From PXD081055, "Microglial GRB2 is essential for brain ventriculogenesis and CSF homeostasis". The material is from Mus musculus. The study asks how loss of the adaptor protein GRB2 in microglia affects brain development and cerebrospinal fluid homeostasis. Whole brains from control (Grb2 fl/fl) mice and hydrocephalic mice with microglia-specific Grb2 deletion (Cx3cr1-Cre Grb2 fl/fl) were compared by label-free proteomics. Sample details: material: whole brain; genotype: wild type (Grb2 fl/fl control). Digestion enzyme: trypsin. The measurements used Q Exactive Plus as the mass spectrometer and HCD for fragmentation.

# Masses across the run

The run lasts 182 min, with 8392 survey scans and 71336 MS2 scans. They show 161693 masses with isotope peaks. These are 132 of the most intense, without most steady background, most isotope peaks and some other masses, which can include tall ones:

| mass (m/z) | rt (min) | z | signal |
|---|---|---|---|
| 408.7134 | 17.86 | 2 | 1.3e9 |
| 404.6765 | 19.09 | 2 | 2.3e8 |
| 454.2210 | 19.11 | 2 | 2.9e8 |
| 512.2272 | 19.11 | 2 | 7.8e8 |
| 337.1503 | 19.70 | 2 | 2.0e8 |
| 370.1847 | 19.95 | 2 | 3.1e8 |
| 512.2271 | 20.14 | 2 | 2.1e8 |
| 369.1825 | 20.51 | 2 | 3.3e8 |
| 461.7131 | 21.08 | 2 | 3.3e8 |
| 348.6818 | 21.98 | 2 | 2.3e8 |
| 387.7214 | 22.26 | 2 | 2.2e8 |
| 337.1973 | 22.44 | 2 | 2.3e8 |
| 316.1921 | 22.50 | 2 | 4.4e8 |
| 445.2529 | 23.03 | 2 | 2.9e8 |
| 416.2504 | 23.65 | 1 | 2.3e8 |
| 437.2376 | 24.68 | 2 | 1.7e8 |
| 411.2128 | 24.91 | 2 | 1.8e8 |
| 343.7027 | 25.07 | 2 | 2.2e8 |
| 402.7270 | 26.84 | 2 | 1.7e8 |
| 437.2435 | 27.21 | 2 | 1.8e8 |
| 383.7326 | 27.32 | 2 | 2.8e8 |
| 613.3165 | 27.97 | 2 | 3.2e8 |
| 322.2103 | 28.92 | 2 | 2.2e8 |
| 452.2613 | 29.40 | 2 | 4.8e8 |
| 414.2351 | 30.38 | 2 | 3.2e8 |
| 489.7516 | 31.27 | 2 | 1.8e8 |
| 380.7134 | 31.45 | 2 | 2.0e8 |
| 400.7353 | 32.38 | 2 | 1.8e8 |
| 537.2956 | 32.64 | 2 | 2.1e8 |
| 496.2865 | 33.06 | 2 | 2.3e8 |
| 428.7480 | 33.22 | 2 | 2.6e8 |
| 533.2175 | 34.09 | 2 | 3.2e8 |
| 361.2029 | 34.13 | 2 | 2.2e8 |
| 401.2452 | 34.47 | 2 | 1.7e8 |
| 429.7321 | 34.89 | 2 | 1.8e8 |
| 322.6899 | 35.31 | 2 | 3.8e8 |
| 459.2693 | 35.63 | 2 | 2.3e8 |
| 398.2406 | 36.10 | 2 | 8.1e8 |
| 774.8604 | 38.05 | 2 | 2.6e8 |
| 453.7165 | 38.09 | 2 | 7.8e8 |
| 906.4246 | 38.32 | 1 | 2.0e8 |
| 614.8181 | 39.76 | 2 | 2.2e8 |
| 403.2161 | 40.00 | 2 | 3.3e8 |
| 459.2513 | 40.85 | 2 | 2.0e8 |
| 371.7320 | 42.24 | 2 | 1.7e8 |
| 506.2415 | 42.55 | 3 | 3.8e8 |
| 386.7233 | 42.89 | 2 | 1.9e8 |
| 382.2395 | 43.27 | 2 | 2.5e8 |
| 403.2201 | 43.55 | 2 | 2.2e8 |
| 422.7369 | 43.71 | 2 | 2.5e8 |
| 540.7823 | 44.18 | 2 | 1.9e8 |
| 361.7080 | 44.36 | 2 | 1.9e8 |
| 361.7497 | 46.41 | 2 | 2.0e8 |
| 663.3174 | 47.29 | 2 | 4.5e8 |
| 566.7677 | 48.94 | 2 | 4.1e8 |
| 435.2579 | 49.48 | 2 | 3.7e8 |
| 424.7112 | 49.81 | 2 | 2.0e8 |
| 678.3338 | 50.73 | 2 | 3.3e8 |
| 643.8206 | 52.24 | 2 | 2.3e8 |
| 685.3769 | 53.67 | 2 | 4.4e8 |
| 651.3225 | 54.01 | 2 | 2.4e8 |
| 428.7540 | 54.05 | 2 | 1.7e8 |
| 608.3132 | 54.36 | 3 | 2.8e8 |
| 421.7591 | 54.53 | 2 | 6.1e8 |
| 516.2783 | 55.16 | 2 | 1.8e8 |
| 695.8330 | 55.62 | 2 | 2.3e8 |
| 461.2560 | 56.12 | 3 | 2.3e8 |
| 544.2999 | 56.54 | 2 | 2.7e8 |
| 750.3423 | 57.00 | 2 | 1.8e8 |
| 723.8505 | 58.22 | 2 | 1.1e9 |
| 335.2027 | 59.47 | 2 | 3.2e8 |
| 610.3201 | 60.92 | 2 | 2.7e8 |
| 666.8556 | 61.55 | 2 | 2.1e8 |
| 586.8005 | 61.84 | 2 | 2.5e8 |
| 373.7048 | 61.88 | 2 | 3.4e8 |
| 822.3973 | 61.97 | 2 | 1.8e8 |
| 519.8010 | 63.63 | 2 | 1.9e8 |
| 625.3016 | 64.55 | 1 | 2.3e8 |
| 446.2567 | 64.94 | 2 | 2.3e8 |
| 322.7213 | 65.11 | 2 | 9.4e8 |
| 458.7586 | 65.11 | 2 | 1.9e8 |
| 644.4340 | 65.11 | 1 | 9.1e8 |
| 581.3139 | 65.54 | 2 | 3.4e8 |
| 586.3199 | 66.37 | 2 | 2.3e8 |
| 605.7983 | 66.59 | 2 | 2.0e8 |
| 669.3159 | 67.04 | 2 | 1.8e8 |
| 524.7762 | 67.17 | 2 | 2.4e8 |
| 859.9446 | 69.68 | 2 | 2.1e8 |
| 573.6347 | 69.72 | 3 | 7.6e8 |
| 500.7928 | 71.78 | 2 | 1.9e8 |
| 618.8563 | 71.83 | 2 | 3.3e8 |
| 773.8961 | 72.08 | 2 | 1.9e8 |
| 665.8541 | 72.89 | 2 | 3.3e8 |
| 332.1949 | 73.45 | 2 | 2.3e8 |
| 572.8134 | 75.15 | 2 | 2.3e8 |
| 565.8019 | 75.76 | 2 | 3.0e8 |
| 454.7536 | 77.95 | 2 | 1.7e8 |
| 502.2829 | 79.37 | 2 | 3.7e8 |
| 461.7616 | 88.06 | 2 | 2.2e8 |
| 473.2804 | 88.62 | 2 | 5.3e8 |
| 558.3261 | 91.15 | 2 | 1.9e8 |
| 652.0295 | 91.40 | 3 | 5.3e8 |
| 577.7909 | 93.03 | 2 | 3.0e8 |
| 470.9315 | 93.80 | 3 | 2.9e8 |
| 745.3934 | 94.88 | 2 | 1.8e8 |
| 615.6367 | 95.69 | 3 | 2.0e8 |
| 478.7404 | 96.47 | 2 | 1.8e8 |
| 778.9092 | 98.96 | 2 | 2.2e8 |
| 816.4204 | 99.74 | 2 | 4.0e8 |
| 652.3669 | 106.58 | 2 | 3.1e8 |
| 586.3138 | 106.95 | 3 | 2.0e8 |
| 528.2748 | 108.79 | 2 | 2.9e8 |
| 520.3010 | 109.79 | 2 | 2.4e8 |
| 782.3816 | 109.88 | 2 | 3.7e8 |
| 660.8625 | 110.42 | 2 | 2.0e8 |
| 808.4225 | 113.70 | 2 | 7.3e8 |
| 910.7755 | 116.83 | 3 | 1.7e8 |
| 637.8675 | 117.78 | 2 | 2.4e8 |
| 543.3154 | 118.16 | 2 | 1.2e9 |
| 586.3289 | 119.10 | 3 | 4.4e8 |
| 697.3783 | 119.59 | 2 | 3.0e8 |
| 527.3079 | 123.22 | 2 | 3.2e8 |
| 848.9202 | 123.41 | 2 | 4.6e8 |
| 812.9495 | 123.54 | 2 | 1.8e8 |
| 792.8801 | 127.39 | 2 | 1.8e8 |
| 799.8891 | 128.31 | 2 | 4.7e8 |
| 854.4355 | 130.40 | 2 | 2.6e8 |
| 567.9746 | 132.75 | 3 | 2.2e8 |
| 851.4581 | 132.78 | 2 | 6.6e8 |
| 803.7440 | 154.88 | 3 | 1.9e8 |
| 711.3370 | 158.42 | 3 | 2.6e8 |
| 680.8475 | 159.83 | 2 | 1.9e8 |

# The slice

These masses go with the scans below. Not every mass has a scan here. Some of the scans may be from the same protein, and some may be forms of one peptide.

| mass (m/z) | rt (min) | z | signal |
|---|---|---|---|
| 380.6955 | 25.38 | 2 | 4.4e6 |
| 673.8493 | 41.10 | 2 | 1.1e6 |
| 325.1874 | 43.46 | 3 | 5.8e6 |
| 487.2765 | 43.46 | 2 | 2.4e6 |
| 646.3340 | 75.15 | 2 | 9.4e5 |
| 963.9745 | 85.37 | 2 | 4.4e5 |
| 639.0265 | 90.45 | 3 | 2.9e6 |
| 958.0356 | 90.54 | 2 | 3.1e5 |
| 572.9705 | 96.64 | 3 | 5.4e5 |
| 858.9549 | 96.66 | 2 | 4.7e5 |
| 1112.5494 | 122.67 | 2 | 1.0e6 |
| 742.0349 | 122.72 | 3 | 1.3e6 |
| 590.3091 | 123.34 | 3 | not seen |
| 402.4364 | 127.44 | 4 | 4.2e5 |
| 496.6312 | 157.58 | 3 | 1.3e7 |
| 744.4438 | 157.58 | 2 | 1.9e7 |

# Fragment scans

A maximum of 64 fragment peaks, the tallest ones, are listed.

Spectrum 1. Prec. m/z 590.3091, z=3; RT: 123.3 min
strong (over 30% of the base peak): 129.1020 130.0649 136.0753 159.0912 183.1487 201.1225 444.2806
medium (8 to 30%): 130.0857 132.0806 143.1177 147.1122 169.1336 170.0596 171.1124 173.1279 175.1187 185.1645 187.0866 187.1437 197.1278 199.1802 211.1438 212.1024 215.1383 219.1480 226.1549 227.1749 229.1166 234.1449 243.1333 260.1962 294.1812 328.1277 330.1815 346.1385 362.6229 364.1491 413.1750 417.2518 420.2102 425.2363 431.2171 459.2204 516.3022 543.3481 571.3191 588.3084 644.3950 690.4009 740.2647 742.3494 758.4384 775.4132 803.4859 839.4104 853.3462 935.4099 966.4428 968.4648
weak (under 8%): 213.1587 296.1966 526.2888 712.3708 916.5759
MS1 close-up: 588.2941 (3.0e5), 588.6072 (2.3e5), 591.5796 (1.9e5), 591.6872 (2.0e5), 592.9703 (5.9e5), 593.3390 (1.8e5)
Assignments: y1-18 129.1020; b7 853.3462; y6 690.4009; y1 147.1122; y7 803.4859; y1-17 130.0857; b6 740.2647; y2 260.1962; y8 916.5759
Best candidate: M[Oxidation]DPHENILLSTLEIK
Reliability: 0.90
Source protein: Gamma-aminobutyric acid receptor subunit beta-2 (Gabrb2, P63137)

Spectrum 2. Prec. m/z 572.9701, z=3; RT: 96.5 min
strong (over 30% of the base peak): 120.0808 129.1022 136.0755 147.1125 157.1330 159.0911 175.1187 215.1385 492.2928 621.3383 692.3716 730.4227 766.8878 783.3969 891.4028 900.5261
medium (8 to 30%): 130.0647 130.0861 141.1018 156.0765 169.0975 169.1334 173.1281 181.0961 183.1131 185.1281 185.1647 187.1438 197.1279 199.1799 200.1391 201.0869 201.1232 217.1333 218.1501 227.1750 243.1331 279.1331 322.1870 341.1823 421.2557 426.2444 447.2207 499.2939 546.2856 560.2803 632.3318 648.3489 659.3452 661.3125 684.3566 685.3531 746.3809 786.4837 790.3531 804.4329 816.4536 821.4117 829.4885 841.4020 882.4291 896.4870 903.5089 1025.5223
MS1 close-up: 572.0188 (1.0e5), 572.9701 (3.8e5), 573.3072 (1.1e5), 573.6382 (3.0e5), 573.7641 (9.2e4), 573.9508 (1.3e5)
Assignments: y1-18 129.1022; y8 891.4028; y1 147.1125; y2-18 200.1391; y6 661.3125; y2-17 201.1232; y2 218.1501; y7 790.3531; y1-17 130.0861; y4 447.2207; y5 546.2856; y12^2+ 659.3452
Best candidate: IQSATVLLTEDVNDAK
Reliability: 0.90
Source protein: F-box only protein 22 (Fbxo22, Q78JE5)

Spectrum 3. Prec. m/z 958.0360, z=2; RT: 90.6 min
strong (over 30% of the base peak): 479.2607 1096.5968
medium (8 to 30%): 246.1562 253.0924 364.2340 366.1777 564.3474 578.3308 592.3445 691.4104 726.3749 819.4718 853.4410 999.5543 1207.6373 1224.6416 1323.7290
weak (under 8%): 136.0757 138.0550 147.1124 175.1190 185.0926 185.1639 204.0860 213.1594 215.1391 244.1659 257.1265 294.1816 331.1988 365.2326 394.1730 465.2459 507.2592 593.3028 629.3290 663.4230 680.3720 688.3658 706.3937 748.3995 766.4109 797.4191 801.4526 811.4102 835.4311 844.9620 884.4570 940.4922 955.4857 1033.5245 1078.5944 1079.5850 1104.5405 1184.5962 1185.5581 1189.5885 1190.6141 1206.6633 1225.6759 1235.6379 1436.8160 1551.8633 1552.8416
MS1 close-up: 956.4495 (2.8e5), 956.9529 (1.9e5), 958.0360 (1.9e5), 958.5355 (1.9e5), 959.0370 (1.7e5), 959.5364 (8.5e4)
Assignments: y10 1096.5968; b4 479.2607; b6 691.4104; b5 592.3445; b7 819.4718; HD internal 253.0924; y11-17 1207.6373; b3 364.2340; y12 1323.7290; y11 1224.6416; a5 564.3474; LHD internal 366.1777; y9 999.5543; y6 688.3658; HDLV internal 465.2459; y2 244.1659; y7 801.4526; a6 663.4230; y14 1551.8633; y13 1436.8160; y10-17 1079.5850; y11-18 1206.6633; y3 331.1988; y1 147.1124; y10-18 1078.5944; QQ internal 257.1265; y15^2+ 844.9620; TI internal 215.1391; LV-28 internal 185.1639; LV internal 213.1594; SP internal 185.0926
Best candidate: LLHDLVQPPTITQQSPK
Reliability: 0.99
Source protein: a variant or close relative of Neuronal cell adhesion molecule (Nrcam, Q810U4)

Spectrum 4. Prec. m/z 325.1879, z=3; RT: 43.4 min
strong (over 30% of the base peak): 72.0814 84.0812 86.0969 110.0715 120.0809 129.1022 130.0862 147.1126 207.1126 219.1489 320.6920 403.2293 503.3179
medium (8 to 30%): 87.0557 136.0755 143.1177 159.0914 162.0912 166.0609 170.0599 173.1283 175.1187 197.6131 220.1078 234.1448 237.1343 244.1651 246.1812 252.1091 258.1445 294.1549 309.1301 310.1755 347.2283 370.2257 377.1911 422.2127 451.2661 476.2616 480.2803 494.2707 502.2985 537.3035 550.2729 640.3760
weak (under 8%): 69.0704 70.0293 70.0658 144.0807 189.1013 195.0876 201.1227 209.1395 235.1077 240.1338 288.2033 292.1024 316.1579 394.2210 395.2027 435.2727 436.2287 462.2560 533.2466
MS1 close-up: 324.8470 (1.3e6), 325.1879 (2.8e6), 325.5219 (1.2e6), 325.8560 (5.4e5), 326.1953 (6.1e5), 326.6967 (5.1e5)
Assignments: F immonium 120.0809; a2 207.1126; y6^2+ 320.6920; y1 147.1126; V immonium 72.0814; y1-18 129.1022; K-17 immonium 84.0812; y1-17 130.0862; H immonium 110.0715; y5 503.3179; VT-28 internal 173.1283; VH internal 237.1343; y6 640.3760; VHG internal 294.1549; y7^2+ 370.2257; y3 347.2283; GVT internal 258.1445; y2 246.1812; HG internal 195.0876; GVT-18 internal 240.1338; HGVT internal 395.2027; VT internal 201.1227; VH-28 internal 209.1395; b2 235.1077
Best candidate: SFVHGVTVK
Reliability: 0.99
Source protein: Gamma-aminobutyric acid receptor subunit beta-2 (Gabrb2, P63137) (or a close relative)
Apparently also in the isolation window: NHGIAGLYK (3+), giving b2 252.1091; b3 309.1301; y2 310.1755; b4 422.2127; y4 480.2803; b6 550.2729

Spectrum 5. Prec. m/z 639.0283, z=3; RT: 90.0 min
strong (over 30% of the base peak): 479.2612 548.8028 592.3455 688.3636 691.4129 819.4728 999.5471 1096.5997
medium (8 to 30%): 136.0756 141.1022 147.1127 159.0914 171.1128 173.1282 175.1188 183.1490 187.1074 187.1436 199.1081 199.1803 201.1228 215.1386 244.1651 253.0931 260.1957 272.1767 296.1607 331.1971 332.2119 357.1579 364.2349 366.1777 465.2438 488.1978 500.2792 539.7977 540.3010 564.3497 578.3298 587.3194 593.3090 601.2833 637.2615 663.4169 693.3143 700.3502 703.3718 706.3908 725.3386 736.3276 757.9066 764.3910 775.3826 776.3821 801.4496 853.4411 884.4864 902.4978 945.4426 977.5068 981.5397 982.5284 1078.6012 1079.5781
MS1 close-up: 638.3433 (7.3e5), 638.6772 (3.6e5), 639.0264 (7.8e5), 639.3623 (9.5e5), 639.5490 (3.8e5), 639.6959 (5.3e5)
Same neutral mass as scan 3, at another charge. Recurring here: that scan's b7, y1, y2, y3, y6, y7, y9 and y10.
Assignments: y10^2+ 548.8028; y9 999.5471; b6 691.4129; b5 592.3455; y6 688.3636; b4 479.2612; b7 819.4728; y10 1096.5997; y8 902.4978; y9^2+ 500.2792; y7 801.4496; y2 244.1651; HD internal 253.0931; y1 147.1127; y10-18^2+ isotope 540.3010; LHD internal 366.1777; y3 331.1971; a5 564.3497; y10-17 1079.5781; HDLV internal 465.2438; y9-18 981.5397; b3 364.2349; y10-18^2+ 539.7977; TI internal 215.1386; a2 199.1803; TI-28 internal 187.1436; y5 587.3194; y9-17 982.5284; a6 663.4169; PPT internal 296.1607; PT-28 internal 171.1128; y8-18 884.4864; PT internal 199.1081
Best candidate: LLHDLVQPPTITQQSPK
Reliability: 0.99
Source protein: a variant or close relative of Neuronal cell adhesion molecule (Nrcam, Q810U4)

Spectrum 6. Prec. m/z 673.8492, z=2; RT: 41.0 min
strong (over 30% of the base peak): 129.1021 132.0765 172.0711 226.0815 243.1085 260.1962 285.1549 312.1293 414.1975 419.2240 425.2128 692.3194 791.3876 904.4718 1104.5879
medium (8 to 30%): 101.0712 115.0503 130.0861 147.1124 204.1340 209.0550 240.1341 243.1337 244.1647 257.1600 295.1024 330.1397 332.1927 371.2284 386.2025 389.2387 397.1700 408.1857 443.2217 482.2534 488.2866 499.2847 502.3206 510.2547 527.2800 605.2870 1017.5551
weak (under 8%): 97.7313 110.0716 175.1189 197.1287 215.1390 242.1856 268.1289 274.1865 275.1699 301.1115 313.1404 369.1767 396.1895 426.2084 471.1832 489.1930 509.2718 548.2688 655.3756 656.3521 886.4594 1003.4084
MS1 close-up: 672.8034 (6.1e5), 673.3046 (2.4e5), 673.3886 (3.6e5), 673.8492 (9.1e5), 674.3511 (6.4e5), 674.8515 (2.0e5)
Assignments: y10 904.4718; b3-18 312.1293; b2 243.1085; y9 791.3876; y8 692.3194; y12 1104.5879; b2-17 226.0815; b4-18 425.2128; y1-18 129.1021; y5 419.2240; y7 605.2870; y1 147.1124; b3 330.1397; y11 1017.5551; y3-18 257.1600; Q immonium 101.0712; y4 332.1927; y2 204.1340; y1-17 130.0861; b4 443.2217; y3 275.1699; b6 655.3756; y10-18 886.4594; y6 548.2688
Best candidate: NQSIIVSGESGAGK
Reliability: 0.99
Source protein: Unconventional myosin-Va (Myo5a, Q99104) (or a close relative)

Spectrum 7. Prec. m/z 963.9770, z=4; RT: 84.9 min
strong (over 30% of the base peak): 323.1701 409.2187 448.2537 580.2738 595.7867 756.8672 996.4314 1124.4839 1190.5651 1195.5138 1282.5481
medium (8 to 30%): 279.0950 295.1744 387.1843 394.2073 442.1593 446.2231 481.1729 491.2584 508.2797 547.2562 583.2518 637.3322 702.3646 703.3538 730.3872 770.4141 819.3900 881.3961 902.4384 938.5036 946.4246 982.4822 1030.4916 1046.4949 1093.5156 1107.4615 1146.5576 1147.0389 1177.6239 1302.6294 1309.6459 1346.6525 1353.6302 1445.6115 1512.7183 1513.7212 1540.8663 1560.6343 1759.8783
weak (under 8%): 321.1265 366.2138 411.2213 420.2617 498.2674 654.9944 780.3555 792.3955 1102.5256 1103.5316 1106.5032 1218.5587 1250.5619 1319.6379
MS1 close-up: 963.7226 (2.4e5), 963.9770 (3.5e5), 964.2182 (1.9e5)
Assignments: -
Best candidate: unknown

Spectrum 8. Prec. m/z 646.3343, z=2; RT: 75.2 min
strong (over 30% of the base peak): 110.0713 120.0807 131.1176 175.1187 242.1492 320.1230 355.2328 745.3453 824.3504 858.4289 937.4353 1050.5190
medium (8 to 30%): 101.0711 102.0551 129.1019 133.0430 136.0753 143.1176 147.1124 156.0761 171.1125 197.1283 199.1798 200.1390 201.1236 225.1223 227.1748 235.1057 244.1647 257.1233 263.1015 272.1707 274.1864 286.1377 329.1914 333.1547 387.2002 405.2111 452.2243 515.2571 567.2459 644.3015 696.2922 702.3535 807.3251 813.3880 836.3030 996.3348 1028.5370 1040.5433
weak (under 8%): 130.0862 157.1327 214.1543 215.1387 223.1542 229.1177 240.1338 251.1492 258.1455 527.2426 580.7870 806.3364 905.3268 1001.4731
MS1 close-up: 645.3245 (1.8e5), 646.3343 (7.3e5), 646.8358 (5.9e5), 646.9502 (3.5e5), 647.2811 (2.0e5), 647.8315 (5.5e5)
Assignments: b2 242.1492; y8 1050.5190; y7 937.4353; y6 824.3504; b3 355.2328; y1 175.1187; y5 696.2922; y3 452.2243; b2-17 225.1223; Y immonium 136.0753; Q immonium 101.0711; y4 567.2459; y6-17 807.3251; E immonium 102.0551; a2 214.1543; y9-18^2+ 580.7870; y6-18 806.3364
Best candidate: LQLLQEDYNR
Reliability: 0.99
Source protein: Rho guanine nucleotide exchange factor 12 (Arhgef12, Q8R4H2)

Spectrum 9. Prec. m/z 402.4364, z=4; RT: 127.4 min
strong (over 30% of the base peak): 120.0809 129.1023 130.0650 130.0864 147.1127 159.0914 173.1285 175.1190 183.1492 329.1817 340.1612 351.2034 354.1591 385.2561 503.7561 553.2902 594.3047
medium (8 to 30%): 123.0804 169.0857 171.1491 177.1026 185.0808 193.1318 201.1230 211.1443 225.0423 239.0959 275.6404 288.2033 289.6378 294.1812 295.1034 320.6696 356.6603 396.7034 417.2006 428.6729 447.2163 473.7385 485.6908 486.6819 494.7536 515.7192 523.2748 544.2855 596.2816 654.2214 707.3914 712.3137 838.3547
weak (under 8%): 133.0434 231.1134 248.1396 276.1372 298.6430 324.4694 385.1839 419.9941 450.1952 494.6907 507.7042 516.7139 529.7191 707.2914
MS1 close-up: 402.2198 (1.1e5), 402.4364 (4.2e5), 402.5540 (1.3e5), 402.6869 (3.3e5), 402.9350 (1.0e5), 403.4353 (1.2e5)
Assignments: F immonium 120.0809; a2 173.1285; y1 147.1127; y1-18 129.1023; y3 351.2034; b3 329.1817; y1-17 130.0864; W immonium 159.0914; b2 201.1230; y2 294.1812; y8^2+ 516.7139; C(cam) immonium 133.0434; y8-18^2+ 507.7042
Best candidate: SIQFVDWC[Carbamidomethyl]PTGFK, carrying a sodium ion in place of a proton (+21.982 Da) at an undetermined site
Reliability: 0.90
Source protein: Tubulin alpha-1B chain (Tuba1b, P05213) (or a close relative)

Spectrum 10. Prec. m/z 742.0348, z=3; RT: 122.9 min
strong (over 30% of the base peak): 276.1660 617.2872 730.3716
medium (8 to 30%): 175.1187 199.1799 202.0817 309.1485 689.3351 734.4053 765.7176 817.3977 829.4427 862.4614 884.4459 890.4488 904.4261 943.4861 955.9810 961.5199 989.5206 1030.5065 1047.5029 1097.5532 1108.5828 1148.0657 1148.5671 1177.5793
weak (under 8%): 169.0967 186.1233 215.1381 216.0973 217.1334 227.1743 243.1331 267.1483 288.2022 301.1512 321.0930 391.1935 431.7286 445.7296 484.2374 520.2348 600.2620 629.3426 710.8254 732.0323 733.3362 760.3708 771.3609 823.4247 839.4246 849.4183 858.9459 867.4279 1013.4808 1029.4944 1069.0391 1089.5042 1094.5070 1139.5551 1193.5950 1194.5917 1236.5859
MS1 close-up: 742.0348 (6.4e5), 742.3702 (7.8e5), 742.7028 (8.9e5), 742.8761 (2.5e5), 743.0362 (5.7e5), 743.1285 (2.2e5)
Assignments: y5 617.2872; y2 276.1660; y6 730.3716; y9 1030.5065; y1 175.1187; y7 829.4427; y5^2+ 309.1485; y8 943.4861; b9 884.4459; b10 1047.5029; SN internal 202.0817; y10 1177.5793; y3 391.1935; b10-18 1029.4944; SNV internal 301.1512; y9-17 1013.4808; y4 520.2348; b8 771.3609; y5-17 600.2620; b2-18 169.0967; b9-17 867.4279; SQ internal 216.0973
Best candidate: VSQGLNGDLYFSNVLPEDTR
Reliability: 0.99
Source protein: Neuronal cell adhesion molecule (Nrcam, Q810U4)

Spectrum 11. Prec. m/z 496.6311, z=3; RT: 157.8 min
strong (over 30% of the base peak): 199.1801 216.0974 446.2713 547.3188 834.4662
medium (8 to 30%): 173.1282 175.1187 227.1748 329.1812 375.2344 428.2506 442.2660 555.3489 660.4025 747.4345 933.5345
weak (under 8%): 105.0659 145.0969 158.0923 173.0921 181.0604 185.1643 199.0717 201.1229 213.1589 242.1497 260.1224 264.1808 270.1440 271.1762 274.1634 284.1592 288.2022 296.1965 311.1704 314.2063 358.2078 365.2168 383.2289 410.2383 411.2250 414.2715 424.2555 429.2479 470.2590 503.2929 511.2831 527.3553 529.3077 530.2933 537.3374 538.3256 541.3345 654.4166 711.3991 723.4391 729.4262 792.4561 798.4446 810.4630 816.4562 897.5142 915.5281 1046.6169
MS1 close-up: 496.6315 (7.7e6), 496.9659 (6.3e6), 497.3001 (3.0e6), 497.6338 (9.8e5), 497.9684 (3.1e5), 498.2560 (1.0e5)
Assignments: y5 547.3188; y4 446.2713; y8 834.4662; a2 199.1801; SQ internal 216.0974; y3 375.2344; ISQ internal 329.1812; b4 442.2660; b5 555.3489; b2 227.1748; y1 175.1187; y7 747.4345; y6 660.4025; IS-28 internal 173.1282; y9 933.5345; SQIV internal 428.2506; b4-18 424.2555; y8-18 816.4562; TA-28 internal 145.0969; IS internal 201.1229; a5 527.3553; y10 1046.6169; ISQ-18 internal 311.1704; TA internal 173.0921; y3-17 358.2078; y2-17 271.1762; b5-17 538.3256; b6 654.4166; y5-18 529.3077; y1-17 158.0923; y2 288.2022; y4-17 429.2479; y9-18 915.5281; y5-17 530.2933; b3-18 296.1965; QI internal 242.1497; y7-18^2+ 365.2168; IV-28 internal 185.1643; y7-18 729.4262; b3 314.2063; TAS internal 260.1224; b7-18 723.4391; IV internal 213.1589; b5-18 537.3374; y5^2+ 274.1634; b8-18 810.4630; a4 414.2715
Best candidate: LISQIVSSITASLR
Reliability: 0.99
Source protein: Tubulin alpha-1B chain (Tuba1b, P05213) (or a close relative)

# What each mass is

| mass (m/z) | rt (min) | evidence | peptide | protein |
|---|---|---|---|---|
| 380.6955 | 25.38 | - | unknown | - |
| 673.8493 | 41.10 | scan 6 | NQSIIVSGESGAGK | Myo5a (or a close relative) |
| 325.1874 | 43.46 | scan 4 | SFVHGVTVK | Gabrb2 (or a close relative) |
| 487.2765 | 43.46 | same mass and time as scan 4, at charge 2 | SFVHGVTVK | Gabrb2 (or a close relative) |
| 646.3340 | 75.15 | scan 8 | LQLLQEDYNR | Arhgef12 |
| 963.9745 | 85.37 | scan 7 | unknown | - |
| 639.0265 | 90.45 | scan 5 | LLHDLVQPPTITQQSPK | a variant or close relative of Nrcam |
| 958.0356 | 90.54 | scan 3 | LLHDLVQPPTITQQSPK | a variant or close relative of Nrcam |
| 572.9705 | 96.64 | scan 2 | IQSATVLLTEDVNDAK | Fbxo22 |
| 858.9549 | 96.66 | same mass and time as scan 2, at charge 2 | IQSATVLLTEDVNDAK | Fbxo22 |
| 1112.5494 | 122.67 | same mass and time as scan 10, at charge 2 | VSQGLNGDLYFSNVLPEDTR | Nrcam |
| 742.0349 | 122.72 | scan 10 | VSQGLNGDLYFSNVLPEDTR | Nrcam |
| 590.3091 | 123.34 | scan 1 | M[Oxidation]DPHENILLSTLEIK | Gabrb2 |
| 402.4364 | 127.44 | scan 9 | SIQFVDWC[Carbamidomethyl]PTGFK + a sodium ion in place of a proton (+21.982 Da) (site open) | Tuba1b (or a close relative) |
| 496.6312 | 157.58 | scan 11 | LISQIVSSITASLR | Tuba1b (or a close relative) |
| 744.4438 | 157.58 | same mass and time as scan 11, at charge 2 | LISQIVSSITASLR | Tuba1b (or a close relative) |

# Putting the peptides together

- Scans 1 and 4: 2 peptides of Gamma-aminobutyric acid receptor subunit beta-2 (Gabrb2, P63137). These scans cover residues 128-136 and 398-412 of its 512 residues. 1 of the peptides could also come from a close relative.
- Scans 3, 5 and 10: 2 peptides of Neuronal cell adhesion molecule (Nrcam, Q810U4) or of its close relatives.
- Scans 9 and 11: 2 peptides of Tubulin alpha-1B chain (Tuba1b, P05213). These scans cover residues 230-243 and 340-352 of its 451 residues. Each could also come from a close relative.